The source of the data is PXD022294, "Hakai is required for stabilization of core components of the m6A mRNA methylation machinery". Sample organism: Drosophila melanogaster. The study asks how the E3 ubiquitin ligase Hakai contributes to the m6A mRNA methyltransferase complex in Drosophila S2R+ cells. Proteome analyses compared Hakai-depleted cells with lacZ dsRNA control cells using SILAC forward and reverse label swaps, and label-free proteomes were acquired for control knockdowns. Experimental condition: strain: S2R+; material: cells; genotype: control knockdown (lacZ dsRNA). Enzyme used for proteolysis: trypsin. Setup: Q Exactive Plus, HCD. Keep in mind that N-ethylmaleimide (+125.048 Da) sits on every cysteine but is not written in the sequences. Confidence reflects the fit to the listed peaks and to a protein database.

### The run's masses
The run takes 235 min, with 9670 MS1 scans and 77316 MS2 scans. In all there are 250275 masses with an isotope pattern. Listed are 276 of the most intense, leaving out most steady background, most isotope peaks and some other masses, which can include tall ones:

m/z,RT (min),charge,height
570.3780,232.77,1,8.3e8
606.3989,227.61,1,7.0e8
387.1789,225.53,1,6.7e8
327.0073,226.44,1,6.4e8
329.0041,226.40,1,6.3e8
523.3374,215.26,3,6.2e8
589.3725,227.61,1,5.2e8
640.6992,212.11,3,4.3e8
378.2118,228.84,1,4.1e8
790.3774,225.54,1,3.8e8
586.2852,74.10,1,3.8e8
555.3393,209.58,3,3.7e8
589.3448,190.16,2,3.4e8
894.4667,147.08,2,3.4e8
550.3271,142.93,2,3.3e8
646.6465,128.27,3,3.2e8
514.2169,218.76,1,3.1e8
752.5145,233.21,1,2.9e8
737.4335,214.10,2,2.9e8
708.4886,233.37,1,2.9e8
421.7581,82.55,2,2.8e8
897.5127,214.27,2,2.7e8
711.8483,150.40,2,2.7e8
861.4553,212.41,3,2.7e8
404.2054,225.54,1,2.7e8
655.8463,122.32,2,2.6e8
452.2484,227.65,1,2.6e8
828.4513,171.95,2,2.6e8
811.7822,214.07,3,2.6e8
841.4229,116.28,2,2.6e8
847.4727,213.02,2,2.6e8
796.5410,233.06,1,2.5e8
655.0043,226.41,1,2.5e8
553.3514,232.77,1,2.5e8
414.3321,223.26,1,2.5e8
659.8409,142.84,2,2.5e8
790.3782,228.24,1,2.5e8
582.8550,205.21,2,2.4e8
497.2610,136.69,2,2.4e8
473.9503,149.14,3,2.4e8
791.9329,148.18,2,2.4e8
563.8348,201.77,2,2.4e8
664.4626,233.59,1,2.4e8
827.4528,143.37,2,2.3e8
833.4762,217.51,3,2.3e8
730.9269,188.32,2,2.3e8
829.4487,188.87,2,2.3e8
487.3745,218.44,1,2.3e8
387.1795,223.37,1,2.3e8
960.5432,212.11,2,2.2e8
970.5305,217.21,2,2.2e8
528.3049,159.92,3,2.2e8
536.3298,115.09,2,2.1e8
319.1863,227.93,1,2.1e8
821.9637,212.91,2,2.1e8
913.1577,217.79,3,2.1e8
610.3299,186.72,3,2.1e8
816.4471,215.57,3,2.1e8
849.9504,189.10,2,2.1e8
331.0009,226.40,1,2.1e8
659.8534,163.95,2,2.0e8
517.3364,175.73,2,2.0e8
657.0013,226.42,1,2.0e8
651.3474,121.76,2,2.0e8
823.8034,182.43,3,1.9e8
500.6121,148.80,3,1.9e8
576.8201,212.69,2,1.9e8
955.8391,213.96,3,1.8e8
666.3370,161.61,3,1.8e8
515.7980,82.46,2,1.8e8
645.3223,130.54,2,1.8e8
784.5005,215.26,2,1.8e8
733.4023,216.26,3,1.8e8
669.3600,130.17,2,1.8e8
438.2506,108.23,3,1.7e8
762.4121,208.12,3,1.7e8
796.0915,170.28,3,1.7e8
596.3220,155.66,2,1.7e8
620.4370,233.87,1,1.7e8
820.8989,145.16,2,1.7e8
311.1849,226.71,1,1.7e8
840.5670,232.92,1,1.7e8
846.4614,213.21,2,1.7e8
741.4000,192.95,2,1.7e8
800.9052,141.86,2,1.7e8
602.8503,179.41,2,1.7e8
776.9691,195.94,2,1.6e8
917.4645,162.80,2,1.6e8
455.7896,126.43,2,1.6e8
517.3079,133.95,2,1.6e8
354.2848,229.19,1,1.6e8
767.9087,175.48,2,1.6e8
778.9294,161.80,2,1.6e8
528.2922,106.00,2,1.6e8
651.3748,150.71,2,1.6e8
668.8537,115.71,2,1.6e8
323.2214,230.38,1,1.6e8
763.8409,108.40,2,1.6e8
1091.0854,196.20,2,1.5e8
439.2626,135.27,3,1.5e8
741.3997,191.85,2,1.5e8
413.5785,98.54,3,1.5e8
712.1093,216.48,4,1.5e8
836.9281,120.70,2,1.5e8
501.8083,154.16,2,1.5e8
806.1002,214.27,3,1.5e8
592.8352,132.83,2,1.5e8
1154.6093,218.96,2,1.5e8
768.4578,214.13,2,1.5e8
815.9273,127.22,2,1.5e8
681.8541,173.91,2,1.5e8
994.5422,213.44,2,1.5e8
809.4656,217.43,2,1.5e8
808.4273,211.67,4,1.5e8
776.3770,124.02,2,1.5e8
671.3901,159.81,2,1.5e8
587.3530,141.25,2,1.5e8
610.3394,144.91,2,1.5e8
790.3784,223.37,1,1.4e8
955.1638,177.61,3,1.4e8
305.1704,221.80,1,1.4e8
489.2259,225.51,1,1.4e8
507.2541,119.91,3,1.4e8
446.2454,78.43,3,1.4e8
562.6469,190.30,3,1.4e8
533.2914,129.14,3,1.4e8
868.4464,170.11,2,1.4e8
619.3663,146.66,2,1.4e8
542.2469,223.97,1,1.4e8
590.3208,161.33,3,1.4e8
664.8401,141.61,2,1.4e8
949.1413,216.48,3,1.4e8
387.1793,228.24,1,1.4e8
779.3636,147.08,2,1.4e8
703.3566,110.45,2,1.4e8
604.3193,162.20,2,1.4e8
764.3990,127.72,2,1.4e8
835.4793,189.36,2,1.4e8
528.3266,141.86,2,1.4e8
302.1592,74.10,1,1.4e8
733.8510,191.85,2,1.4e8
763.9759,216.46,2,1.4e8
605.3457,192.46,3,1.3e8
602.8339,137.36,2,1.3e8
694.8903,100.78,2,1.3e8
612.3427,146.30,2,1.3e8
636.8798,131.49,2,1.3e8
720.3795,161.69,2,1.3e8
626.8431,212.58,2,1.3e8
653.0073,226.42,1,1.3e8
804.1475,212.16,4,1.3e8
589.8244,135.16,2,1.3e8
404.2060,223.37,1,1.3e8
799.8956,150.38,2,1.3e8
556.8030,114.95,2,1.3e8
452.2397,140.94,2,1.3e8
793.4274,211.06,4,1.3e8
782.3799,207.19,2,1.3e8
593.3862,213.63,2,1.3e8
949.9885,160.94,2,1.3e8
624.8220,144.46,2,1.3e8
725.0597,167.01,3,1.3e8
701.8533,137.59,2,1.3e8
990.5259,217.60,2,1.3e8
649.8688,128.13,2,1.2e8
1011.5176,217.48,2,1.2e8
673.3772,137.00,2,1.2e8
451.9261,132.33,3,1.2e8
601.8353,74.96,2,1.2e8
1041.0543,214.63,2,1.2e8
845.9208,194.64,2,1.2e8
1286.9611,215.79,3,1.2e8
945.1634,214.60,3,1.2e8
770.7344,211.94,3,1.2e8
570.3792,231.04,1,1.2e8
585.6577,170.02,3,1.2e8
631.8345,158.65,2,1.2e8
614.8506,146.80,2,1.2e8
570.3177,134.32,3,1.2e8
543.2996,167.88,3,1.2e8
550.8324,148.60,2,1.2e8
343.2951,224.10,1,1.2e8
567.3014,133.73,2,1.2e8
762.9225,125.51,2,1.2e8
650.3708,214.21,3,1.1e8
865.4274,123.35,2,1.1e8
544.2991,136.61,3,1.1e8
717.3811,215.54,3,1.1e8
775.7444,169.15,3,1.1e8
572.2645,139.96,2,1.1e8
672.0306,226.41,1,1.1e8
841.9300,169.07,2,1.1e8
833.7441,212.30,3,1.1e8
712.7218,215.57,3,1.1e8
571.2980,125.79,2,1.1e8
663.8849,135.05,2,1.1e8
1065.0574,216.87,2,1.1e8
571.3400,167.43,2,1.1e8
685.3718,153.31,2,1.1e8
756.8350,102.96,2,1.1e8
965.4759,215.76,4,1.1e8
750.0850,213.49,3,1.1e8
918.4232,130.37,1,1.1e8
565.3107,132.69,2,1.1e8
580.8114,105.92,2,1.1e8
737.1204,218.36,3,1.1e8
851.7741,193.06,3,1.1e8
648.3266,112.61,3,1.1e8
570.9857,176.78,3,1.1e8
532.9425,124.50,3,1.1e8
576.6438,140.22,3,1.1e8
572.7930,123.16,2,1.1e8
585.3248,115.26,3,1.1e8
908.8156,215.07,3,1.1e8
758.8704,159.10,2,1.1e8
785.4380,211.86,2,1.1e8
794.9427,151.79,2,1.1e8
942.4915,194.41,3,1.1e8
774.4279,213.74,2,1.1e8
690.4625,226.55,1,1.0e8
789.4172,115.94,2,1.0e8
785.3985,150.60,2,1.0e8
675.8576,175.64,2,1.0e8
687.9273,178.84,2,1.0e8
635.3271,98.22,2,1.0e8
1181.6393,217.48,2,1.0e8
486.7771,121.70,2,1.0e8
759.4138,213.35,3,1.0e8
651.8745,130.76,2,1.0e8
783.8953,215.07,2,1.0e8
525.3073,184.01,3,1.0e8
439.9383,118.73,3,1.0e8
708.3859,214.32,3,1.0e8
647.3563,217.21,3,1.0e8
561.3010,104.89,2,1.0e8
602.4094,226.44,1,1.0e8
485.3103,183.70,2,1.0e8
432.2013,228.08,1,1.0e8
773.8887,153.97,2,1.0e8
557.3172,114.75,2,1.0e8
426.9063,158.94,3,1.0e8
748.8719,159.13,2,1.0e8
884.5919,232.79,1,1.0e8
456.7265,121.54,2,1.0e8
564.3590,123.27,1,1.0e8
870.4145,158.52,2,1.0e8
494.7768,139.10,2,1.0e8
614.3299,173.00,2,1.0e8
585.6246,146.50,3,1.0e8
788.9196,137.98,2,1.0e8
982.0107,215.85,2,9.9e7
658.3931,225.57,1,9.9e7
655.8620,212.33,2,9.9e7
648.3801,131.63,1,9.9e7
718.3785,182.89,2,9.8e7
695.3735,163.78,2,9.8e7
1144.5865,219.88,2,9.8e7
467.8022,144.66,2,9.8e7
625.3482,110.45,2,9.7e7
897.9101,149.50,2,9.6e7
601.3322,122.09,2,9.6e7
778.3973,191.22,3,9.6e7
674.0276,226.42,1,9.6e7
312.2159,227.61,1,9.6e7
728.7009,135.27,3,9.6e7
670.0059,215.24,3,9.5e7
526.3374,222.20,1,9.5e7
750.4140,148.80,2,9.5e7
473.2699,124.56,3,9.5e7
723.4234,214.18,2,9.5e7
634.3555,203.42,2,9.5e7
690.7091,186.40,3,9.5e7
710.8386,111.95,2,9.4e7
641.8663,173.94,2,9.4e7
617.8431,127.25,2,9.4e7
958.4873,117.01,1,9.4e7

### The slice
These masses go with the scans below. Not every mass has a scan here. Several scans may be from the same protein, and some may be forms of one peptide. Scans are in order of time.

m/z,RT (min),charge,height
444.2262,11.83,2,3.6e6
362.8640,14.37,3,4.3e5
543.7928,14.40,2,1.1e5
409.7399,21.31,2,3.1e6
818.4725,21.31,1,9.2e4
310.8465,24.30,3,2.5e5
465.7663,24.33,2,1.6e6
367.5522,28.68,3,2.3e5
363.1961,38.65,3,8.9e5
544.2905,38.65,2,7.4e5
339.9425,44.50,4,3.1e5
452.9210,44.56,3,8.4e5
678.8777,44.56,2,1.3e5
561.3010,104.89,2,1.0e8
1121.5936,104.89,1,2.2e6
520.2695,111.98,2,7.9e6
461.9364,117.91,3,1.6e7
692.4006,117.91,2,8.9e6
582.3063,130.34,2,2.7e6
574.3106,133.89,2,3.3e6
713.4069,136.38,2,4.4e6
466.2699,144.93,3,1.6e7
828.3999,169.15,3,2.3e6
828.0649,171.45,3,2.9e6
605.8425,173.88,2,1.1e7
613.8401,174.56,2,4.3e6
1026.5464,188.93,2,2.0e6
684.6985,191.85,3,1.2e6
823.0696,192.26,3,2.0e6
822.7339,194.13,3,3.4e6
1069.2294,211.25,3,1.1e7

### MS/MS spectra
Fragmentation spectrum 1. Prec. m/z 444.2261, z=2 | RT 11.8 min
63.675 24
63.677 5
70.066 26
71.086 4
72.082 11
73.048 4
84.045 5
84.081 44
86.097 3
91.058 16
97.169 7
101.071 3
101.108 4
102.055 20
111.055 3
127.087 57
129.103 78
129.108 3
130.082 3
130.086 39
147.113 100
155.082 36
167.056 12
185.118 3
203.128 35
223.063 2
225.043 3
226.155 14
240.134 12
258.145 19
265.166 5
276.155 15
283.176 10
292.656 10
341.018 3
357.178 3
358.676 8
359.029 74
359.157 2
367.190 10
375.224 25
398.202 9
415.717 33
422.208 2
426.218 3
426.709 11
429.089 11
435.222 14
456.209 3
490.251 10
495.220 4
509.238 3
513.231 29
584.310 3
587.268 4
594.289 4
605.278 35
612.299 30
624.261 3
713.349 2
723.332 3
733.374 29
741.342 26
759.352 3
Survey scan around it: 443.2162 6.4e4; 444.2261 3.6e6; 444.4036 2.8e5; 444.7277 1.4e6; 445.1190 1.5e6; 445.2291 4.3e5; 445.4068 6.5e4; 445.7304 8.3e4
Annotation: 147.113 is y1 +K, 276.155 is y2 +E, 375.224 is y3 +V, 490.251 is y4 +D, 605.278 is y5 +D, 733.374 is y6 +K, 367.190 is y6 2+, 415.717 is y7 2+ +P, 155.082 is b2 +GP, 283.176 is b3 +K, 398.202 is b4 +D, 513.231 is b5 +D, 612.299 is b6 +V, 741.342 is b7 +E, 129.103 is y1-H2O, 130.086 is y1-NH3, 258.145 is y2-H2O, 587.268 is y5-H2O, 358.676 is y6-NH3 2+, 265.166 is b3-H2O, 495.220 is b5-H2O, 594.289 is b6-H2O, 723.332 is b7-H2O, 127.087 is a2, 713.349 is a7, 435.222 is prec-H2O 2+, 226.155 is PK internal, 359.157 is KDD internal, 456.209 is PKDD internal, 70.066 is imm(P), 72.082 is imm(V), 84.045 is imm(E-H2O), 84.081 is imm(K-NH3), 101.108 is imm(K), 102.055 is imm(E)
First choice: GPKDDVEK - 0.99
From: Dodeca-satellite-binding protein 1, isoform A (Dp1, Q7KN75)

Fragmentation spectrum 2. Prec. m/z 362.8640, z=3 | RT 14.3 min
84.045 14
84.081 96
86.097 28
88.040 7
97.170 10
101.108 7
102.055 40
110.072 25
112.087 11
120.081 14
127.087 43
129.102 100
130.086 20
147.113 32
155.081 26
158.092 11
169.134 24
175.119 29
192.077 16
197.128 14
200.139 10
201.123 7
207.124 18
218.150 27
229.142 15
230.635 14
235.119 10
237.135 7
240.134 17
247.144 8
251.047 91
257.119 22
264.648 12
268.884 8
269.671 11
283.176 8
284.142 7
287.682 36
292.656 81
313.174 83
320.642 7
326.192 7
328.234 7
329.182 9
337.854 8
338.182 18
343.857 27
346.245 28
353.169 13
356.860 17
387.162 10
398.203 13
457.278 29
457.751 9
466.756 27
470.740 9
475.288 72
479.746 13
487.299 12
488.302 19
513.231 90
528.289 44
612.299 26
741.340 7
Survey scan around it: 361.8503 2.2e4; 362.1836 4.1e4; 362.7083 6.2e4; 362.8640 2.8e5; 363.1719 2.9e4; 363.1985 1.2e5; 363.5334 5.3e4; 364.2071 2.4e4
Relative to scan 1, this peptide measures about 199.13 Da heavier. Recurring here: that scan's b2, b3, b4, b5, b6, b7 and y1. Shifted by that mass, divided by the ion's charge: that scan's y2 to 475.288 (y4 here), y6 2+ to 466.756 (y8 2+ here).
Annotation: 147.113 is y1 +K, 218.150 is y2 +A, 346.245 is y3 +K, 475.288 is y4 +E, 287.682 is y5 2+ +V, 466.756 is y8 2+ +KDD, 343.857 is y9 3+ +P, 155.081 is b2 +GP, 283.176 is b3 +K, 398.203 is b4 +D, 513.231 is b5 +D, 257.119 is b5 2+, 612.299 is b6 +V, 741.340 is b7 +E, 470.740 is b9 2+ +KA, 129.102 is y1-H2O, 130.086 is y1-NH3, 200.139 is y2-H2O, 201.123 is y2-NH3, 328.234 is y3-H2O, 457.278 is y4-H2O, 229.142 is y4-H2O 2+, 457.751 is y8-H2O 2+, 127.087 is a2, 356.860 is prec-H2O 3+, 329.182 is EKA internal, 84.045 is imm(E-H2O), 84.081 is imm(K-NH3), 88.040 is imm(D), 101.108 is imm(K), 102.055 is imm(E)
First choice: GPKDDVEKAK - 0.99
From: Dodeca-satellite-binding protein 1, isoform A (Dp1, Q7KN75)

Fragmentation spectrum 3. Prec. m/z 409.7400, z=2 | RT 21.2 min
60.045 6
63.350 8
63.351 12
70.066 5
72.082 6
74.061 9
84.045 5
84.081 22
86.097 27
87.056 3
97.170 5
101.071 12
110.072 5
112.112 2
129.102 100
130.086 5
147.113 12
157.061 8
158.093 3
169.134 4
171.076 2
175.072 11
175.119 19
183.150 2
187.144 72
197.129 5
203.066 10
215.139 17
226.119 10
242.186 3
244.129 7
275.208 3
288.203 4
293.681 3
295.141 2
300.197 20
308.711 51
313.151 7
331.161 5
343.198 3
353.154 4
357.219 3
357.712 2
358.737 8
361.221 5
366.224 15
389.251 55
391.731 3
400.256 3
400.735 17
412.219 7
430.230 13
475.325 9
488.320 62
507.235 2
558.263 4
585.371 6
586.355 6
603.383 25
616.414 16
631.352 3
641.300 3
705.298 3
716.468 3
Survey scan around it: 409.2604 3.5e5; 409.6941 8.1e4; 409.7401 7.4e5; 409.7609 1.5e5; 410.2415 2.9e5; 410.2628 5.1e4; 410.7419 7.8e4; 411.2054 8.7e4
Annotation: 175.119 is y1 +R, 288.203 is y2 +I, 389.251 is y3 +T, 488.320 is y4 +V, 616.414 is y5 +K, 308.711 is y5 2+, 366.224 is y6 2+ +D, 203.066 is b2 +SD, 331.161 is b3 +K, 430.230 is b4 +V, 158.093 is y1-NH3, 300.197 is y5-NH3 2+, 357.219 is y6-H2O 2+, 357.712 is y6-NH3 2+, 313.151 is b3-H2O, 412.219 is b4-H2O, 60.045 is a1, 175.072 is a2, 400.735 is prec-H2O 2+, 244.129 is DK internal, 72.082 is imm(V), 74.061 is imm(T), 84.081 is imm(K-NH3), 86.097 is imm(L/I)
First choice: SDKVTIR - 0.99
From: Dodeca-satellite-binding protein 1, isoform A (Dp1, Q7KN75)
Further peaks fit a co-eluting peptide: TLQSLKK [z=2] - 147.113 is y1, 215.139 is b2, 275.208 is y2, 343.198 is b3, 475.325 is y4, 603.383 is y5, 716.468 is y6

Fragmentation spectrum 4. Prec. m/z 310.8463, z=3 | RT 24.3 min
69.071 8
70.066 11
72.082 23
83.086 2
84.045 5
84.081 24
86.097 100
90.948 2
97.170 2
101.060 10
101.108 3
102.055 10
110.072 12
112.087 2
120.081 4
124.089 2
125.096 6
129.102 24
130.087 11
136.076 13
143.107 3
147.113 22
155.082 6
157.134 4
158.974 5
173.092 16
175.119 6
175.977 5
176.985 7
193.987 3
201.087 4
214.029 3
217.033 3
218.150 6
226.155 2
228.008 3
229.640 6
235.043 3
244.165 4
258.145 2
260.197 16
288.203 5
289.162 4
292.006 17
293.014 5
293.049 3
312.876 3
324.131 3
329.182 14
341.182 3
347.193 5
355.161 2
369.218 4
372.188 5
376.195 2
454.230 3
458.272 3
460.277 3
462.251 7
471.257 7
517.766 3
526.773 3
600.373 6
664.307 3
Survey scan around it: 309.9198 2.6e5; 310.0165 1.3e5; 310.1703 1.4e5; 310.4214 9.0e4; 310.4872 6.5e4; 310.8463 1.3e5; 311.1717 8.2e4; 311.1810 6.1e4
Annotation: 147.113 is y1 +K, 218.150 is y2 +A, 347.193 is y3 +E, 460.277 is y4 +L, 258.145 is b2 +KE, 372.188 is b3 +N, 471.257 is b4 +V, 129.102 is y1-H2O, 130.087 is y1-NH3, 329.182 is y3-H2O, 355.161 is b3-NH3, 454.230 is b4-NH3, 101.108 is a1, 72.082 is imm(V), 84.045 is imm(E-H2O), 84.081 is imm(K-NH3), 86.097 is imm(L/I), 102.055 is imm(E)
First choice: KENVLEAK - 0.99
From: Dodeca-satellite-binding protein 1, isoform A (Dp1, Q7KN75)

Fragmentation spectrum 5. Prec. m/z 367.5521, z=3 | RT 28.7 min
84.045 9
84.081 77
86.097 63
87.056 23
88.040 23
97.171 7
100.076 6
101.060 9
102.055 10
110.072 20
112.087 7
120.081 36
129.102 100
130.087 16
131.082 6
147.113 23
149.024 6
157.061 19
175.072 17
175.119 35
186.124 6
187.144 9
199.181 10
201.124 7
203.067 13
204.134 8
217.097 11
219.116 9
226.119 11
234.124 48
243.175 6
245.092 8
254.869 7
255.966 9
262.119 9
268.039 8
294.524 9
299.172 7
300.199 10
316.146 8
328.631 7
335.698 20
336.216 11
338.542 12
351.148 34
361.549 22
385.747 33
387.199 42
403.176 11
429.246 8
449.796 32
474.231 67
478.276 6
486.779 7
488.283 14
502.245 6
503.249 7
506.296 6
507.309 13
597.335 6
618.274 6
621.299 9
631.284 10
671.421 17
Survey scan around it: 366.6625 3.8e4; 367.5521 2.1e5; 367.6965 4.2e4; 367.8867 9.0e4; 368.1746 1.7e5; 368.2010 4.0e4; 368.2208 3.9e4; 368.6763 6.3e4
Relative to scan 3, the neutral mass is about 282.17 Da heavier. Shared peaks include that scan's b2. Moved by the same mass, divided by the ion's charge: that scan's y3 to 671.421 (y6 here), y5 2+ to 449.796 (y8 2+ here), y6 2+ to 507.309 (y9 2+ here).
Annotation: 147.113 is y1 +K, 671.421 is y6, 336.216 is y6 2+, 385.747 is y7 2+ +V, 449.796 is y8 2+ +K, 300.199 is y8 3+, 507.309 is y9 2+ +D, 338.542 is y9 3+, 203.067 is b2 +SD, 429.246 is b8 2+, 129.102 is y1-H2O, 130.087 is y1-NH3, 175.072 is a2, 361.549 is prec-H2O 3+, 84.081 is imm(K-NH3), 86.097 is imm(L/I), 88.040 is imm(D), 112.087 is imm(R-NH3)
First choice: SDKVTIRGPK - 0.99
From: Dodeca-satellite-binding protein 1, isoform A (Dp1, Q7KN75)

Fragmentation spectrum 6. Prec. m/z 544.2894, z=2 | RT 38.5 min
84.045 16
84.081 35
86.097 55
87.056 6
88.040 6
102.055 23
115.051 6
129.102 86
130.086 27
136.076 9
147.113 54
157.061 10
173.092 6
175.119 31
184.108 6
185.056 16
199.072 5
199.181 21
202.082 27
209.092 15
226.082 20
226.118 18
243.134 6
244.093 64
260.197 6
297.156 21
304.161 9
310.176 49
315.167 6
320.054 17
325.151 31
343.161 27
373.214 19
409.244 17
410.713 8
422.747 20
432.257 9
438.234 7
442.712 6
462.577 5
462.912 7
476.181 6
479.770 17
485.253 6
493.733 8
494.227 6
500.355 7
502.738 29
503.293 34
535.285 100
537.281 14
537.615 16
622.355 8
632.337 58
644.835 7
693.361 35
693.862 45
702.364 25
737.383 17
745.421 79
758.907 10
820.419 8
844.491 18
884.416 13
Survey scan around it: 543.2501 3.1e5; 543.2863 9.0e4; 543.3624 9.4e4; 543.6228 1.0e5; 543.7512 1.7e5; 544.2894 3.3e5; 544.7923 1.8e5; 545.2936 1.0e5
Annotation: 175.119 is y1 +R, 304.161 is y2 +E, 432.257 is y3 +K, 503.293 is y4 +A, 632.337 is y5 +E, 745.421 is y6 +L, 373.214 is y6 2+, 844.491 is y7 +V, 422.747 is y7 2+, 479.770 is y8 2+ +N, 244.093 is b2 +EN, 343.161 is b3 +V, 226.082 is b2-H2O, 325.151 is b3-H2O, 438.234 is b4-H2O, 102.055 is a1, 315.167 is a3, 535.285 is prec-H2O 2+, 243.134 is LE internal, 84.045 is imm(E-H2O), 84.081 is imm(K-NH3), 86.097 is imm(L/I), 87.056 is imm(N)
First choice: ENVLEAKER - 0.99
From: Dodeca-satellite-binding protein 1, isoform A (Dp1, Q7KN75)
Further peaks fit a co-eluting peptide: SNM(ox)DNVVYK [z=2] - 147.113 is y1, 202.082 is b2, 310.176 is y2, 409.244 is y3, 622.355 is y5, 737.383 is y6, 884.416 is y7

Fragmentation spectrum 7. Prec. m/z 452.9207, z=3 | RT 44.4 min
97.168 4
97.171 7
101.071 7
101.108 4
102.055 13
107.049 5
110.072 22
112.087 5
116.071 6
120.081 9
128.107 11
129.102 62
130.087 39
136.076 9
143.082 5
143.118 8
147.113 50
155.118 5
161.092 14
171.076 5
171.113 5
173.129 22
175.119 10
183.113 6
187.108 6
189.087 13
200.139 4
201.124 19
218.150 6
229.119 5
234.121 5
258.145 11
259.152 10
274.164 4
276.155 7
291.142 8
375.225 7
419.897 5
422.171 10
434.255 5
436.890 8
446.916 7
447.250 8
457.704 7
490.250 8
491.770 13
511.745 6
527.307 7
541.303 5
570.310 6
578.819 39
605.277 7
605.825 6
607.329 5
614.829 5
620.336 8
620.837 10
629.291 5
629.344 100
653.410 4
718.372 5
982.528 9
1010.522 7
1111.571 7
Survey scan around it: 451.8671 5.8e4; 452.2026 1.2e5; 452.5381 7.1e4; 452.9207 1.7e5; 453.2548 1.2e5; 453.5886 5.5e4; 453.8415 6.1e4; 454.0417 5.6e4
Against scan 1, the neutral mass is about 469.30 Da heavier. Recurring here: scan 1's y1, y2, y3, y4 and y5. Moved by the same mass: scan 1's b5 to 982.528 (b9 here).
Annotation: 147.113 is y1 +K, 276.155 is y2 +E, 375.225 is y3 +V, 490.250 is y4 +D, 605.277 is y5 +D, 578.819 is y10 2+, 629.344 is y11 2+ +T, 419.897 is y11 3+, 201.124 is b2 +VT, 434.255 is b8 2+, 982.528 is b9 +D, 491.770 is b9 2+, 541.303 is b10 2+ +V, 605.825 is b11 2+ +E, 129.102 is y1-H2O, 130.087 is y1-NH3, 258.145 is y2-H2O, 570.310 is y10-NH3 2+, 620.336 is y11-H2O 2+, 183.113 is b2-H2O, 173.129 is a2, 446.916 is prec-H2O 3+, 447.250 is prec-NH3 3+, 229.119 is VE internal, 101.108 is imm(K), 102.055 is imm(E), 112.087 is imm(R-NH3), 620.837 is y11-H2O 2+ M+1
First choice: VTIRGPKDDVEK - 0.99
From: Dodeca-satellite-binding protein 1, isoform A (Dp1, Q7KN75)

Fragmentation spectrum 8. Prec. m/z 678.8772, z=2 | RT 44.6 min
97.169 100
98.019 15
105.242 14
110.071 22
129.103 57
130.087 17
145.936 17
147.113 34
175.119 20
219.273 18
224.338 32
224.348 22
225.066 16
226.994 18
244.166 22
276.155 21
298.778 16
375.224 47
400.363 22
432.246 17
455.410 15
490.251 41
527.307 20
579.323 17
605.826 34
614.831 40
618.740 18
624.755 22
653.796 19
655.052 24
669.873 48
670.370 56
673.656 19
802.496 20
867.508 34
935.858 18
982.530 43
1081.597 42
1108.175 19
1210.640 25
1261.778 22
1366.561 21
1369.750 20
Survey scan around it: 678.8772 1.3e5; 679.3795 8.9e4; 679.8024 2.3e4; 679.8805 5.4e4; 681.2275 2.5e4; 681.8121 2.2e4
Same neutral mass as scan 7, in a different charge state and at about the same time. Recurring here: that scan's b9, b11 2+, y1, y2, y3 and y4.
Annotation: 147.113 is y1 +K, 276.155 is y2 +E, 375.224 is y3 +V, 490.251 is y4 +D, 867.508 is b8, 982.530 is b9 +D, 1081.597 is b10 +V, 1210.640 is b11 +E, 605.826 is b11 2+, 129.103 is y1-H2O, 130.087 is y1-NH3, 669.873 is prec-H2O 2+, 670.370 is prec-NH3 2+
First choice: VTIRGPKDDVEK - 0.90
From: Dodeca-satellite-binding protein 1, isoform A (Dp1, Q7KN75)

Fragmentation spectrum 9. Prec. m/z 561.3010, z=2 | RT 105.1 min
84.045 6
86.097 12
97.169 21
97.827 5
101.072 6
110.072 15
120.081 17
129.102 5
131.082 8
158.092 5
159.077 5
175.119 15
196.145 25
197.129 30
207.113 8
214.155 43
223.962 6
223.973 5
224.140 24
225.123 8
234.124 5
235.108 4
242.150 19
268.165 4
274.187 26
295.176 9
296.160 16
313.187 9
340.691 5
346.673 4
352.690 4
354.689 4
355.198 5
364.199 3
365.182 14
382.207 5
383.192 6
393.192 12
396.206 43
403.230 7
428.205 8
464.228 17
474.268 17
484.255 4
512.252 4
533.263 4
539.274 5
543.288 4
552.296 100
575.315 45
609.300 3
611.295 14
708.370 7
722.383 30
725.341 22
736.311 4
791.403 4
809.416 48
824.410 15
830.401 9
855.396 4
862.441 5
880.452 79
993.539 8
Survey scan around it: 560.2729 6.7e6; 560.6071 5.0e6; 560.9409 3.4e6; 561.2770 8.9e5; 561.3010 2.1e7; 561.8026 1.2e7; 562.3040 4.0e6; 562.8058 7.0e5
Annotation: 175.119 is y1 +R, 274.187 is y2 +V, 403.230 is y3 +E, 474.268 is y4 +A, 575.315 is y5 +T, 722.383 is y6 +F, 809.416 is y7 +S, 880.452 is y8 +A, 993.539 is y9 +L, 242.150 is b2 +QL, 313.187 is b3 +A, 158.092 is y1-NH3, 352.690 is y6-H2O 2+, 791.403 is y7-H2O, 396.206 is y7-H2O 2+, 862.441 is y8-H2O, 224.140 is b2-H2O, 225.123 is b2-NH3, 295.176 is b3-H2O, 296.160 is b3-NH3, 382.207 is b4-H2O, 383.192 is b4-NH3, 830.401 is b8-H2O, 101.072 is a1, 214.155 is a2, 552.296 is prec-H2O 2+, 131.082 is AS-CO internal, 159.077 is AS internal, 207.113 is SF-CO internal, 235.108 is SF internal, 84.045 is imm(E-H2O), 86.097 is imm(L/I), 120.081 is imm(F)
First choice: QLASFTAEVR - 0.99
From: Dodeca-satellite-binding protein 1, isoform A (Dp1, Q7KN75)
Further peaks fit a co-eluting peptide: HKEVDVM(ox)VNFASMR [z=3] - 393.192 is y3, 464.228 is y4, 609.300 is b5, 611.295 is y5, 708.370 is b6, 725.341 is y6, 824.410 is y7

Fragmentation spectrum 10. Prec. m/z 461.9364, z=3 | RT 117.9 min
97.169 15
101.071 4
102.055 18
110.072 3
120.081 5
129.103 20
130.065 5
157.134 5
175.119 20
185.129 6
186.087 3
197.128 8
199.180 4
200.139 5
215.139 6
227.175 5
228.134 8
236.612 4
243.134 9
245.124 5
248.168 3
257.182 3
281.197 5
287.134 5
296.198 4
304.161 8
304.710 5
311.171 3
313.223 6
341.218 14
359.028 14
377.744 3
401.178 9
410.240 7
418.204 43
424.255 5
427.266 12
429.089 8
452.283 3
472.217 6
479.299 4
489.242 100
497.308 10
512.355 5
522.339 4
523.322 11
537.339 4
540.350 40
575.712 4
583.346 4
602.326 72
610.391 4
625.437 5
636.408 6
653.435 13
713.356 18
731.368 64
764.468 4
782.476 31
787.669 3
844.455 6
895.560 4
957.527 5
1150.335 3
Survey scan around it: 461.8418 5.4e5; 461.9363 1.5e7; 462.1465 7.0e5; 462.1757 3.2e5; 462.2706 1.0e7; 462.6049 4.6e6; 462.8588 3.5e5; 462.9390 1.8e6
Annotation: 175.119 is y1 +R, 304.161 is y2 +E, 418.204 is y3 +N, 489.242 is y4 +A, 245.124 is y4 2+, 602.326 is y5 +L, 731.368 is y6 +E, 844.455 is y7 +L, 200.139 is b2 +AK, 427.266 is b4 +VQ, 540.350 is b5 +L, 653.435 is b6 +L, 782.476 is b7 +E, 895.560 is b8 +L, 287.134 is y2-NH3, 401.178 is y3-NH3, 472.217 is y4-NH3, 236.612 is y4-NH3 2+, 713.356 is y6-H2O, 281.197 is b3-H2O, 410.240 is b4-NH3, 522.339 is b5-H2O, 523.322 is b5-NH3, 636.408 is b6-NH3, 764.468 is b7-H2O, 512.355 is a5, 625.437 is a6, 157.134 is LA-CO internal, 185.129 is LA internal, 186.087 is AN internal, 199.180 is LL-CO internal, 215.139 is LE-CO internal, 227.175 is LL internal, 228.134 is VQ internal, 243.134 is LE internal, 341.218 is VQL internal, 101.071 is imm(Q), 102.055 is imm(E)
First choice: AKVQLLELANER - 0.95
From: Dodeca-satellite-binding protein 1, isoform A (Dp1, Q7KN75)

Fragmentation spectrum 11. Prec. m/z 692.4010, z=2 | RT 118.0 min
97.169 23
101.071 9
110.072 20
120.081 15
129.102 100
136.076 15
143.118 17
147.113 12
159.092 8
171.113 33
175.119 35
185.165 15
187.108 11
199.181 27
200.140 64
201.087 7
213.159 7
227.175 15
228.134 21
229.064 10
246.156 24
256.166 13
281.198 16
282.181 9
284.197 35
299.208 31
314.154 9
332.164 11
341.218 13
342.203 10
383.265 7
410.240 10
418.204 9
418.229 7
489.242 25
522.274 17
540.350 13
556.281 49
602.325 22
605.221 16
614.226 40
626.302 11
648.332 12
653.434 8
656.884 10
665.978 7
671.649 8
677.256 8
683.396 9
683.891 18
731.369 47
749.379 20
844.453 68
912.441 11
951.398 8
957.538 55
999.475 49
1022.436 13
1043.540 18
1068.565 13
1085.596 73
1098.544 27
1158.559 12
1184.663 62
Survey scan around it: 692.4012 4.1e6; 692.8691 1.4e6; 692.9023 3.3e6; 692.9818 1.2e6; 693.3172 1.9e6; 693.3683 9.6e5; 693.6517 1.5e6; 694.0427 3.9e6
The same neutral mass as scan 10, at another charge and at about the same time. Recurring here: scan 10's b5, b6, y1, y3, y4, y5, y6 and y7.
Annotation: 175.119 is y1 +R, 418.204 is y3 +NE, 489.242 is y4 +A, 602.325 is y5 +L, 731.369 is y6 +E, 844.453 is y7 +L, 957.538 is y8 +L, 1085.596 is y9 +Q, 1184.663 is y10 +V, 656.884 is y11 2+ +K, 200.140 is b2 +AK, 299.208 is b3 +V, 540.350 is b5 +QL, 653.434 is b6 +L, 1068.565 is y9-NH3, 281.198 is b3-H2O, 282.181 is b3-NH3, 410.240 is b4-NH3, 683.396 is prec-H2O 2+, 683.891 is prec-NH3 2+, 199.181 is LL-CO internal, 227.175 is LL internal, 228.134 is VQ internal, 341.218 is VQL internal, 101.071 is imm(Q)
First choice: AKVQLLELANER - 0.99
From: Dodeca-satellite-binding protein 1, isoform A (Dp1, Q7KN75)

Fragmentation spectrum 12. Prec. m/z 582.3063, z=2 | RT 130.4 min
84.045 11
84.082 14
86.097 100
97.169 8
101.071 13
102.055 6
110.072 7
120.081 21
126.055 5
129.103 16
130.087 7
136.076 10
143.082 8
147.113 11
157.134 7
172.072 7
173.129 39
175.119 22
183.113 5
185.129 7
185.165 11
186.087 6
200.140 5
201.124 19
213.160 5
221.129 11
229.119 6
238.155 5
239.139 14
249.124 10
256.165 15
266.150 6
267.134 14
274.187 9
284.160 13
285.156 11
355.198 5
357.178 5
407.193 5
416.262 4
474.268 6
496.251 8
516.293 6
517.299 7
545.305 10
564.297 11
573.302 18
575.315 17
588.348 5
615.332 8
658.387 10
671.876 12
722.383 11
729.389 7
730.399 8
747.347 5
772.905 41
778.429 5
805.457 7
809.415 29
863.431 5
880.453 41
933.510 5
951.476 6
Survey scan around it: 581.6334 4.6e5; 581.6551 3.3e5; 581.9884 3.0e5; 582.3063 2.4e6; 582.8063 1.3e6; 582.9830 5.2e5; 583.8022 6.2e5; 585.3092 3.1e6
Relative to scan 9, this peptide measures about 42.01 Da heavier. The peaks in common include that scan's y1, y2, y4, y5, y6, y7 and y8. Shifted by that mass: that scan's b2 to 284.160, b3 to 355.198.
Annotation: 175.119 is y1 +R, 274.187 is y2 +V, 474.268 is y4 +AE, 575.315 is y5 +T, 722.383 is y6 +F, 809.415 is y7 +S, 880.453 is y8 +A, 284.160 is b2 +(ac)-QL, 355.198 is b3 +A, 863.431 is y8-NH3, 266.150 is b2-H2O, 267.134 is b2-NH3, 143.082 is a1, 256.165 is a2, 573.302 is prec-H2O 2+, 157.134 is LA-CO internal, 185.129 is LA internal, 201.124 is EV-CO internal, 221.129 is FT-CO internal, 229.119 is EV internal, 249.124 is FT internal, 407.193 is ASFT internal, 84.045 is imm(E-H2O), 86.097 is imm(L/I), 101.071 is imm(Q), 102.055 is imm(E), 120.081 is imm(F)
First choice: (ac)-QLASFTAEVR - 0.55
From: Dodeca-satellite-binding protein 1, isoform A (Dp1, Q7KN75), if the peptide is right

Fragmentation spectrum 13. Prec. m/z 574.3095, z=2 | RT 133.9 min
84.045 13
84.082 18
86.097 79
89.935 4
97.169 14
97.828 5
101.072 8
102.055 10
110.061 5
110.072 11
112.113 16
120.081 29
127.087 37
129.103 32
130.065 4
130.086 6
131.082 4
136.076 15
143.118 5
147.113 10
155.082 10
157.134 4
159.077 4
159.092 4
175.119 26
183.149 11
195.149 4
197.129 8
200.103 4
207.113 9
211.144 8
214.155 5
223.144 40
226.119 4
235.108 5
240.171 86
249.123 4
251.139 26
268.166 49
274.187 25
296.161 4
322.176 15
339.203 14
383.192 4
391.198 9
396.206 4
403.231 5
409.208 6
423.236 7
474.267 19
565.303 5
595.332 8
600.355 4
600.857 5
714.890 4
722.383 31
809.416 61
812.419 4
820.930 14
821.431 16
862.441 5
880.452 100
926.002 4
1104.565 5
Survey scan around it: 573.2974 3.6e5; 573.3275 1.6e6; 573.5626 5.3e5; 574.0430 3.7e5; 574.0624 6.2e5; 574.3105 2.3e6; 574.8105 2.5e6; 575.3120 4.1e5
Against scan 9, the neutral mass is about 26.02 Da heavier. The peaks in common include that scan's y1, y2, y3, y4, y6, y7 and y8. Moved by the same mass: that scan's b2 to 268.166, b3 to 339.203.
Annotation: 175.119 is y1 +R, 274.187 is y2 +V, 403.231 is y3 +E, 474.267 is y4 +A, 722.383 is y6 +FT, 809.416 is y7 +S, 880.452 is y8 +A, 155.082 is b1 +(+26)-Q, 268.166 is b2 +L, 339.203 is b3 +A, 396.206 is y7-H2O 2+, 862.441 is y8-H2O, 251.139 is b2-NH3, 322.176 is b3-NH3, 409.208 is b4-NH3, 127.087 is a1, 240.171 is a2, 565.303 is prec-H2O 2+, 131.082 is AS-CO internal, 159.077 is AS internal, 207.113 is SF-CO internal, 235.108 is SF internal, 249.123 is FT internal, 84.045 is imm(E-H2O), 86.097 is imm(L/I), 101.072 is imm(Q), 102.055 is imm(E), 120.081 is imm(F)
First choice: (+26)-QLASFTAEVR - 0.75
From: Dodeca-satellite-binding protein 1, isoform A (Dp1, Q7KN75), if the peptide is right

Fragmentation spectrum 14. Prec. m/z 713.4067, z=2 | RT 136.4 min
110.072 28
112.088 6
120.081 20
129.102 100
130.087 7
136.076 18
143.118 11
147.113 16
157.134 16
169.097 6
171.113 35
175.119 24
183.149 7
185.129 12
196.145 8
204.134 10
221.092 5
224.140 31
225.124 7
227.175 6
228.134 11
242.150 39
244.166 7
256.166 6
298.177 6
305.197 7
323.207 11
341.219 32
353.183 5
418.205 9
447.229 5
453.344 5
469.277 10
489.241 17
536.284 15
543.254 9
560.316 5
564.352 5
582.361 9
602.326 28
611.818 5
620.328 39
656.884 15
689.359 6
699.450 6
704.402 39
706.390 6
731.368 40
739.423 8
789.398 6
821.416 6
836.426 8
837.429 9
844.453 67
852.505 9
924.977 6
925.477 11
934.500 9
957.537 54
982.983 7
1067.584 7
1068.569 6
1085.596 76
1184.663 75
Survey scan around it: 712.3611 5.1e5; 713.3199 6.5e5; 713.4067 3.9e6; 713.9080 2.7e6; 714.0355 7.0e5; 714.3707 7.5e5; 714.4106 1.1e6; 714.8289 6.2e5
Relative to scan 11, the neutral mass is about 42.01 Da heavier. Recurring here: that scan's y4, y5, y6, y7, y8, y9, y10 and y11 2+. Shifted by that mass: that scan's b2 to 242.150, b3 to 341.219, b5 to 582.361.
Annotation: 175.119 is y1 +R, 418.205 is y3 +NE, 489.241 is y4 +A, 602.326 is y5 +L, 731.368 is y6 +E, 844.453 is y7 +L, 957.537 is y8 +L, 1085.596 is y9 +Q, 1184.663 is y10 +V, 656.884 is y11 2+ +K, 242.150 is b2 +(ac)-AK, 341.219 is b3 +V, 469.277 is b4 +Q, 582.361 is b5 +L, 1067.584 is y9-H2O, 1068.569 is y9-NH3, 224.140 is b2-H2O, 225.124 is b2-NH3, 323.207 is b3-H2O, 564.352 is b5-H2O, 704.402 is prec-H2O 2+, 157.134 is LA-CO internal, 185.129 is LA internal, 227.175 is LL internal, 228.134 is VQ internal, 112.088 is imm(R-NH3)
First choice: (ac)-AKVQLLELANER - 0.80
From: Dodeca-satellite-binding protein 1, isoform A (Dp1, Q7KN75), if the peptide is right

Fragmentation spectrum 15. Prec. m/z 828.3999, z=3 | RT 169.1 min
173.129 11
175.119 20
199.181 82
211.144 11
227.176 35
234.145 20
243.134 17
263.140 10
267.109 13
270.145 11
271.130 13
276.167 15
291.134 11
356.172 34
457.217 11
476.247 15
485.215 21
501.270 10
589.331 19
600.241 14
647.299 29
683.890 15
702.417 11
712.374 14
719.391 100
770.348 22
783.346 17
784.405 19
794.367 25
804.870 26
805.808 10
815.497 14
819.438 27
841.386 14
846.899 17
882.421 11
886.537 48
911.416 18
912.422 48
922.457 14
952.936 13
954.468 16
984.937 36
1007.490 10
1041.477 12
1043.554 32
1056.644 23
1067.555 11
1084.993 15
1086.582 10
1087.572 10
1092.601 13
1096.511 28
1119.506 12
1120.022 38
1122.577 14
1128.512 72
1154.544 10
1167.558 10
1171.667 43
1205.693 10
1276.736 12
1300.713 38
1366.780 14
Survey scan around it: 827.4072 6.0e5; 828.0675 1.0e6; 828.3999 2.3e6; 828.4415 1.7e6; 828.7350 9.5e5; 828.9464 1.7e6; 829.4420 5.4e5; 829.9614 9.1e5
Annotation: 234.145 is y2 +SK, 647.299 is y6, 794.367 is y7 +F, 922.457 is y8 +K, 1122.577 is y10 +SI, 846.899 is y15 2+, 911.416 is y16 2+ +E, 984.937 is y17 2+ +M(ox), 1041.477 is y18 2+ +I, 1084.993 is y19 2+ +S, 1128.512 is y20 2+ +S, 227.176 is b2 +LI, 952.936 is y17-CH4SO 2+, 1096.511 is y20-CH4SO 2+, 1119.506 is y20-H2O 2+, 199.181 is a2
First choice: LISSIM(ox)EECGGVSIKFPNSDSK picked at isotope +1 - 0.99
From: Dodeca-satellite-binding protein 1, isoform A (Dp1, Q7KN75)

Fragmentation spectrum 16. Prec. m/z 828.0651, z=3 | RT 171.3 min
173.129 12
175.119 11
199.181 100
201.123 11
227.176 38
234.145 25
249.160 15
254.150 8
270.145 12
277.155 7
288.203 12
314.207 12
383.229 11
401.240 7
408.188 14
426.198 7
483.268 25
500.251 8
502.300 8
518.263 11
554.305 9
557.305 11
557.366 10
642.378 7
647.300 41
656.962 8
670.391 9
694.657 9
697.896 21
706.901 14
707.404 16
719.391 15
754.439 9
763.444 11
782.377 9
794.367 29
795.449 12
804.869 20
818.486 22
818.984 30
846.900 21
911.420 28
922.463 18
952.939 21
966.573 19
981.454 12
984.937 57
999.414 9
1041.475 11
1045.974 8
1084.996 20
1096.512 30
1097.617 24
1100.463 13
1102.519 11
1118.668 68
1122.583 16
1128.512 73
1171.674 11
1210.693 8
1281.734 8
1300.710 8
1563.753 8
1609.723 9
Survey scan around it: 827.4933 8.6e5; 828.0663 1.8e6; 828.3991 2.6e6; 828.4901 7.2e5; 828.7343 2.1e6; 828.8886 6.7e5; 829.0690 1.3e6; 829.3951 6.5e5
Annotation: 234.145 is y2 +SK, 647.300 is y6, 794.367 is y7 +F, 922.463 is y8 +K, 1122.583 is y10 +SI, 1563.753 is y14, 782.377 is y14 2+, 846.900 is y15 2+ +E, 911.420 is y16 2+ +E, 984.937 is y17 2+ +M(ox), 1041.475 is y18 2+ +I, 1084.996 is y19 2+ +S, 1128.512 is y20 2+ +S, 227.176 is b2 +LI, 314.207 is b3 +S, 401.240 is b4 +S, 952.939 is y17-CH4SO 2+, 1096.512 is y20-CH4SO 2+, 383.229 is b4-H2O, 199.181 is a2, 173.129 is IS-CO internal, 201.123 is IS internal
First choice: LISSIM(ox)EECGGVSIKFPNSDSK - 0.99
From: Dodeca-satellite-binding protein 1, isoform A (Dp1, Q7KN75)

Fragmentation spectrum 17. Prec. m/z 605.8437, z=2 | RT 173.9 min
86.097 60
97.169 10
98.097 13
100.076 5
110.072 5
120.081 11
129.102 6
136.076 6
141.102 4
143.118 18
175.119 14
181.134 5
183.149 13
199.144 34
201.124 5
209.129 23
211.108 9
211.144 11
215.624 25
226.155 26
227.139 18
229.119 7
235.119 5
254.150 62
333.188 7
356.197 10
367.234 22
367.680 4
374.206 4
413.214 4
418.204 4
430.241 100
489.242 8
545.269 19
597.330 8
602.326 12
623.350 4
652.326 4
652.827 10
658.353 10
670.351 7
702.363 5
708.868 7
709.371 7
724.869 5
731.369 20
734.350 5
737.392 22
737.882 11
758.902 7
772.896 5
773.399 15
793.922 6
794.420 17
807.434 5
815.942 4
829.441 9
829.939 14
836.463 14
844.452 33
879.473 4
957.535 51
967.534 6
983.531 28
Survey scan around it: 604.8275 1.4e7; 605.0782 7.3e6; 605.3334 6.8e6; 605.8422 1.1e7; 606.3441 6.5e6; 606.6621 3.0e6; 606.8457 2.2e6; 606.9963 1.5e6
Relative to scan 10, this peptide measures about 173.11 Da lighter. Shared peaks include that scan's y1, y3, y4, y5, y6 and y7. Moved by the same mass: scan 10's b4 to 254.150 (b2 here), b5 to 367.234 (b3 here).
Annotation: 175.119 is y1 +R, 418.204 is y3 +NE, 489.242 is y4 +A, 602.326 is y5 +L, 731.369 is y6 +E, 844.452 is y7 +L, 957.535 is y8 +L, 254.150 is b2 +(+26)-VQ, 367.234 is b3 +L, 98.097 is a1, 226.155 is a2, 597.330 is prec-NH3 2+, 86.097 is imm(L/I)
First choice: (+26)-VQLLELANER - 0.85
From: Dodeca-satellite-binding protein 1, isoform A (Dp1, Q7KN75)

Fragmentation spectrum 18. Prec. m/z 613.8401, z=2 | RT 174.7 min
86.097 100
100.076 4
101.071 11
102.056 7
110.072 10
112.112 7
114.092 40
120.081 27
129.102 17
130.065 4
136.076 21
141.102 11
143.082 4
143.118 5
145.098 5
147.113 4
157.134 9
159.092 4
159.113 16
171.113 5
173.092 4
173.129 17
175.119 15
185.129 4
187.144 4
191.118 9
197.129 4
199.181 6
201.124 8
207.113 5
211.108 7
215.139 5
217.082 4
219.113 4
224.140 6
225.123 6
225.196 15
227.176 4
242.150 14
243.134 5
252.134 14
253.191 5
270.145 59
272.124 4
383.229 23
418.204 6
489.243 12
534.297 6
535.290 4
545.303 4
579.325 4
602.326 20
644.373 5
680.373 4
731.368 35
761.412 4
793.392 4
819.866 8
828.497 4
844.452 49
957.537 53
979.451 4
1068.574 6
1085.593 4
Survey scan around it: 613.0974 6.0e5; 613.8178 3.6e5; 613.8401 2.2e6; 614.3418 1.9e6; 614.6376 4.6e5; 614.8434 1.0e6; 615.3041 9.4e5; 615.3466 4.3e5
Against scan 17, this peptide measures about 15.99 Da heavier. Shared peaks include that scan's y1, y3, y4, y5, y6, y7 and y8. Moved by the same mass: scan 17's b2 to 270.145, b3 to 383.229.
Annotation: 175.119 is y1 +R, 418.204 is y3 +NE, 489.243 is y4 +A, 602.326 is y5 +L, 731.368 is y6 +E, 844.452 is y7 +L, 957.537 is y8 +L, 1085.593 is y9 +Q, 270.145 is b2 +(ac)-VQ, 383.229 is b3 +L, 1068.574 is y9-NH3, 534.297 is y9-H2O 2+, 252.134 is b2-H2O, 114.092 is a1, 242.150 is a2, 157.134 is LA-CO internal, 185.129 is LA internal, 199.181 is LL-CO internal, 215.139 is LE-CO internal, 225.123 is LE-H2O internal, 227.176 is LL internal, 243.134 is LE internal, 86.097 is imm(L/I), 101.071 is imm(Q), 102.056 is imm(E)
First choice: (ac)-VQLLELANER - 0.85
From: Dodeca-satellite-binding protein 1, isoform A (Dp1, Q7KN75)

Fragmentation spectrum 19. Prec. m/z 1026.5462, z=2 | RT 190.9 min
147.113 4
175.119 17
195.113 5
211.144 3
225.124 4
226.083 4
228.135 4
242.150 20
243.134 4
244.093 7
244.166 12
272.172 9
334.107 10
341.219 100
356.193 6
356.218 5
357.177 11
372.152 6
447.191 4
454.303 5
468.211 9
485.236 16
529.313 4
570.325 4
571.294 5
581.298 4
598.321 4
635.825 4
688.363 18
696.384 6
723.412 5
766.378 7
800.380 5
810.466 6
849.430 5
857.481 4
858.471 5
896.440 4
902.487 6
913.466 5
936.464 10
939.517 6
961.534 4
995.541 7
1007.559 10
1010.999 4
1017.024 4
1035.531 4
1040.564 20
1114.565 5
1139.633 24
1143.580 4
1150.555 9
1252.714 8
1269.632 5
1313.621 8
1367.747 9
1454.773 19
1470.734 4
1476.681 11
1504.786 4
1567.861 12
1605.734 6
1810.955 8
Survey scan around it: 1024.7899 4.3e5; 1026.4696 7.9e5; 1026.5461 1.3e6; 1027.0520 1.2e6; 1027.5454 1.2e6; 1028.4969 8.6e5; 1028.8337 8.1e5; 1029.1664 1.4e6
Annotation: 147.113 is y1 +K, 244.166 is y2 +P, 341.219 is y3 +P, 454.303 is y4 +I, 810.466 is y7 +EVQ, 939.517 is y8 +E, 1040.564 is y9 +T, 1139.633 is y10 +V, 570.325 is y10 2+, 1252.714 is y11 +I, 1367.747 is y12 +D, 1454.773 is y13 +S, 1567.861 is y14 +L, 1810.955 is y16 +NE, 242.150 is b2 +IQ, 356.193 is b3 +N, 485.236 is b4 +E, 598.321 is b5 +L, 800.380 is b7 +SD, 913.466 is b8 +I, 1470.734 is b13, 225.124 is b2-NH3, 468.211 is b4-NH3, 581.298 is b5-NH3, 896.440 is b8-NH3, 195.113 is PP internal, 211.144 is IP internal, 226.083 is NE-H2O internal, 228.135 is VQ internal, 243.134 is EL internal, 244.093 is NE internal, 357.177 is NEL internal, 372.152 is QNE internal
First choice: IQNELSDIVTEEVQIPPK - 0.99
From: Dodeca-satellite-binding protein 1, isoform A (Dp1, Q7KN75)

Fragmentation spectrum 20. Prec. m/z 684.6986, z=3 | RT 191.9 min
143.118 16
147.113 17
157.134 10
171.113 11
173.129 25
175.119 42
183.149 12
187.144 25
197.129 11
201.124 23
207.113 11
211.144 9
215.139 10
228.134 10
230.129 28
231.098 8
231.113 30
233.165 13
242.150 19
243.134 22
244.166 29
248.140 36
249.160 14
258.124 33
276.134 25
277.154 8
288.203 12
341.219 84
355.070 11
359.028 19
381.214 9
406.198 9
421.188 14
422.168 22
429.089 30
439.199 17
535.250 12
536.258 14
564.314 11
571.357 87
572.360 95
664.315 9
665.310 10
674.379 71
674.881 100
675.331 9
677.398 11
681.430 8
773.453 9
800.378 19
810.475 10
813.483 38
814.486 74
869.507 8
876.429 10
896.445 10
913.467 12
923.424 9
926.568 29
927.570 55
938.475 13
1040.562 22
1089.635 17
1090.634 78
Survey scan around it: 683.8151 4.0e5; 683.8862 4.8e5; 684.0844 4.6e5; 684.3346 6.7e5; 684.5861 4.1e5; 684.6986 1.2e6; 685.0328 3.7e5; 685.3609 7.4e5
Same neutral mass as scan 19, in a different charge state. Shared peaks include that scan's b2, b7, b8, y1, y2, y3, y7 and y9.
Annotation: 147.113 is y1 +K, 244.166 is y2 +P, 341.219 is y3 +P, 171.113 is y3 2+, 681.430 is y6 +VQI, 810.475 is y7 +E, 1040.562 is y9 +TE, 242.150 is b2 +IQ, 800.378 is b7, 913.467 is b8 +I, 896.445 is b8-NH3
First choice: IQNELSDIVTEEVQIPPK - 0.99
From: Dodeca-satellite-binding protein 1, isoform A (Dp1, Q7KN75)

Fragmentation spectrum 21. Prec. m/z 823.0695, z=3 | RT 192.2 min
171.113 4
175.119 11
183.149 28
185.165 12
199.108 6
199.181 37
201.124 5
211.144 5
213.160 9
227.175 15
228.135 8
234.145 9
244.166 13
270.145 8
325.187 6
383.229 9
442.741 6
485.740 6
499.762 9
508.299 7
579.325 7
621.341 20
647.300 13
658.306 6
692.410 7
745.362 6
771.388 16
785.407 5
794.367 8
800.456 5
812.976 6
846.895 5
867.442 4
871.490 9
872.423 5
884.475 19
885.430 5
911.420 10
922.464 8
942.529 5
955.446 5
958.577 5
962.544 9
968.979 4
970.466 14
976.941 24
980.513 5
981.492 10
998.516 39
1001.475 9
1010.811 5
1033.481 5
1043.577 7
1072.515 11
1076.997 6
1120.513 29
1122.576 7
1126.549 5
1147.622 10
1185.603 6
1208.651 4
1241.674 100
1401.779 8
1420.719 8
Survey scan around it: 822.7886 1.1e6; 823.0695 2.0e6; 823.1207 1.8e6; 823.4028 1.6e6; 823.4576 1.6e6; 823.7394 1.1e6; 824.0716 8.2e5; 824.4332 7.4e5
Annotation: 234.145 is y2 +SK, 647.300 is y6, 794.367 is y7 +F, 922.464 is y8 +K, 1122.576 is y10 +SI, 846.895 is y15 2+, 911.420 is y16 2+ +E, 976.941 is y17 2+ +M, 1033.481 is y18 2+ +I, 1076.997 is y19 2+ +S, 1120.513 is y20 2+ +S, 227.175 is b2 +LI, 383.229 is b4-H2O, 199.181 is a2
First choice: LISSIMEECGGVSIKFPNSDSK picked at isotope +1 - 0.99
From: Dodeca-satellite-binding protein 1, isoform A (Dp1, Q7KN75)

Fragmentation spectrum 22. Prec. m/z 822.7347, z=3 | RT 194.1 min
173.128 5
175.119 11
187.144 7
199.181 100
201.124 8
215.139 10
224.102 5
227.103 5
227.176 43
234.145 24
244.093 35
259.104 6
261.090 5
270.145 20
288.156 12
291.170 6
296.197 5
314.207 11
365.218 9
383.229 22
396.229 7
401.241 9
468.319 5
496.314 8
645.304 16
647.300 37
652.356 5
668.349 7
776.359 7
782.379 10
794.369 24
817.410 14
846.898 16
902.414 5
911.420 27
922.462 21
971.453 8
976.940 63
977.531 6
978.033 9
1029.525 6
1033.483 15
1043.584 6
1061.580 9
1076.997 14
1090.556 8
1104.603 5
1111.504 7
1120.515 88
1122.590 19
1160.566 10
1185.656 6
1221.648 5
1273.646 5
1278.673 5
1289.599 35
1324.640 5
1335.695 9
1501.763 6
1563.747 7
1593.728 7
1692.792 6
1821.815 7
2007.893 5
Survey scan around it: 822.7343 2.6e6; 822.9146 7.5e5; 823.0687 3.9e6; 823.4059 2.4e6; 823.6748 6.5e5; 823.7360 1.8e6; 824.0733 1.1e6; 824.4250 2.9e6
Relative to scan 16, the neutral mass is about 15.99 Da lighter. Shared peaks include that scan's y6, y7, y8, y10, y14, y14 2+, y15 2+ and y16 2+. Moved by the same mass, divided by the ion's charge: scan 16's y17 2+ to 976.940, y18 2+ to 1033.483, y19 2+ to 1076.997, y20 2+ to 1120.515.
Annotation: 234.145 is y2 +SK, 647.300 is y6, 794.369 is y7 +F, 922.462 is y8 +K, 1122.590 is y10 +SI, 1221.648 is y11 +V, 1278.673 is y12 +G, 1335.695 is y13 +G, 668.349 is y13 2+, 1563.747 is y14 +C, 782.379 is y14 2+, 1692.792 is y15 +E, 846.898 is y15 2+, 911.420 is y16 2+ +E, 976.940 is y17 2+ +M, 1033.483 is y18 2+ +I, 1076.997 is y19 2+ +S, 1120.515 is y20 2+ +S, 227.176 is b2 +LI, 314.207 is b3 +S, 401.241 is b4 +S, 776.359 is y7-H2O, 902.414 is y16-H2O 2+, 1111.504 is y20-H2O 2+, 296.197 is b3-H2O, 383.229 is b4-H2O, 496.314 is b5-H2O, 199.181 is a2, 173.128 is IS-CO internal, 201.124 is IS internal, 261.090 is ME internal, 270.145 is ISS-H2O internal, 288.156 is ISS internal
First choice: LISSIMEECGGVSIKFPNSDSK - 0.99
From: Dodeca-satellite-binding protein 1, isoform A (Dp1, Q7KN75)

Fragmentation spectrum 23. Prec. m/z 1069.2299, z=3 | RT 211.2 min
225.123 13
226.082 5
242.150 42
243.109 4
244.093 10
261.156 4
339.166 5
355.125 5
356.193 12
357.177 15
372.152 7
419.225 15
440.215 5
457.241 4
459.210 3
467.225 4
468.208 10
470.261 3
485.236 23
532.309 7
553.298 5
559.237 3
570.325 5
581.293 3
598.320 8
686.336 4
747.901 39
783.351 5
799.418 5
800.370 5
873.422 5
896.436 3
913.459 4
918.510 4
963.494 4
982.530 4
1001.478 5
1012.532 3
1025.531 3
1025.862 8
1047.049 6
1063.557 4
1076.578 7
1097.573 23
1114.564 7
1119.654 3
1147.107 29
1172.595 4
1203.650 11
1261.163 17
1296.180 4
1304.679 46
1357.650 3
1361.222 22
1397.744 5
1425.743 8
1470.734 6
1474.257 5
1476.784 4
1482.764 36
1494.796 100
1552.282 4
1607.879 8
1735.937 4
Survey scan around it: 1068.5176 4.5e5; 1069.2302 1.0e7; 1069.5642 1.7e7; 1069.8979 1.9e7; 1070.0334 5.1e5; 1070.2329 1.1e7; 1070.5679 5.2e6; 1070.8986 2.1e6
Compared with scan 19, the neutral mass is about 1153.59 Da heavier. Shared peaks include scan 19's b2, b3, b4, b5, b8 and b13. Shifted by that mass, divided by the ion's charge: scan 19's y2 to 1397.744 (y13 here), y3 to 1494.796 (y14 here), y4 to 1607.879 (y15 here), y10 2+ to 1147.107 (y21 2+ here).
Annotation: 261.156 is y3 +GGK, 419.225 is y5 +GT, 532.309 is y6 +I, 1172.595 is y11, 1397.744 is y13 +PK, 1494.796 is y14 +P, 747.901 is y14 2+, 1607.879 is y15 +I, 1735.937 is y16 +Q, 982.530 is y18 2+ +EV, 1047.049 is y19 2+ +E, 1097.573 is y20 2+ +T, 1147.107 is y21 2+ +V, 1203.650 is y22 2+ +I, 1261.163 is y23 2+ +D, 1304.679 is y24 2+ +S, 1361.222 is y25 2+ +L, 1425.743 is y26 2+ +E, 1482.764 is y27 2+ +N, 242.150 is b2 +IQ, 356.193 is b3 +N, 485.236 is b4 +E, 598.320 is b5 +L, 913.459 is b8 +SDI, 1012.532 is b9 +V, 1470.734 is b13, 1476.784 is y14-H2O, 1474.257 is y27-NH3 2+, 225.123 is b2-NH3, 339.166 is b3-NH3, 467.225 is b4-H2O, 468.208 is b4-NH3, 581.293 is b5-NH3, 783.351 is b7-NH3, 896.436 is b8-NH3, 457.241 is a4, 570.325 is a5, 1063.557 is prec-NH3 3+, 226.082 is NE-H2O internal, 243.109 is QN internal, 244.093 is NE internal, 357.177 is NEL internal, 372.152 is QNE internal, 459.210 is VTEE internal, 470.261 is EVQI internal
First choice: IQNELSDIVTEEVQIPPKYYNSIIGTGGK - 0.99
From: Dodeca-satellite-binding protein 1, isoform A (Dp1, Q7KN75)

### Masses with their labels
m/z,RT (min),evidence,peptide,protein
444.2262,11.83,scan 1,GPKDDVEK,Dp1
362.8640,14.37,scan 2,GPKDDVEKAK,Dp1
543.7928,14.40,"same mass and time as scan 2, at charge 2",GPKDDVEKAK,Dp1
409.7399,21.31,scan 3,SDKVTIR,Dp1
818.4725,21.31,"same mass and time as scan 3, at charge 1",SDKVTIR,Dp1
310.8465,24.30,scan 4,KENVLEAK,Dp1
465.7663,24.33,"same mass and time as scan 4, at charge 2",KENVLEAK,Dp1
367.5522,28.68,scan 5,SDKVTIRGPK,Dp1
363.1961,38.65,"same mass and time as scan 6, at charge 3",ENVLEAKER,Dp1
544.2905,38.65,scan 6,ENVLEAKER,Dp1
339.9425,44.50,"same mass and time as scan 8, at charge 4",VTIRGPKDDVEK,Dp1
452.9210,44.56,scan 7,VTIRGPKDDVEK,Dp1
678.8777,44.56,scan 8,VTIRGPKDDVEK,Dp1
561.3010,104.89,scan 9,QLASFTAEVR,Dp1
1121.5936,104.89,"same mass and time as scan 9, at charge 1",QLASFTAEVR,Dp1
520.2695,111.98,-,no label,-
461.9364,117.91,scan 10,AKVQLLELANER,Dp1
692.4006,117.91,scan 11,AKVQLLELANER,Dp1
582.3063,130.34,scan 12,(ac)-QLASFTAEVR (uncertain),"Dp1, if the peptide is right"
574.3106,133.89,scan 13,(+26)-QLASFTAEVR (uncertain),"Dp1, if the peptide is right"
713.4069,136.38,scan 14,(ac)-AKVQLLELANER (uncertain),"Dp1, if the peptide is right"
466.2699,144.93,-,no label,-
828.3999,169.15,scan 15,LISSIM(ox)EECGGVSIKFPNSDSK picked at isotope +1,Dp1
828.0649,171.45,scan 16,LISSIM(ox)EECGGVSIKFPNSDSK,Dp1
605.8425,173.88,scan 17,(+26)-VQLLELANER,Dp1
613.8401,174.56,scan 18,(ac)-VQLLELANER,Dp1
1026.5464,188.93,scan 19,IQNELSDIVTEEVQIPPK,Dp1
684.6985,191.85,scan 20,IQNELSDIVTEEVQIPPK,Dp1
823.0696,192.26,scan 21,LISSIMEECGGVSIKFPNSDSK picked at isotope +1,Dp1
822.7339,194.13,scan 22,LISSIMEECGGVSIKFPNSDSK,Dp1
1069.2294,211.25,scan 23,IQNELSDIVTEEVQIPPKYYNSIIGTGGK,Dp1

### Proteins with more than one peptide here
- Scans 1, 2, 3, 4, 5, 6, 7, 8, 9, 10, 11, 15, 16, 17, 18, 19, 20, 21, 22 and 23: 13 peptides of Dodeca-satellite-binding protein 1, isoform A (Dp1, Q7KN75). These scans cover residues 648-657 and 661-748 of its 1301 residues. Scans 12, 13 and 14 may belong here too.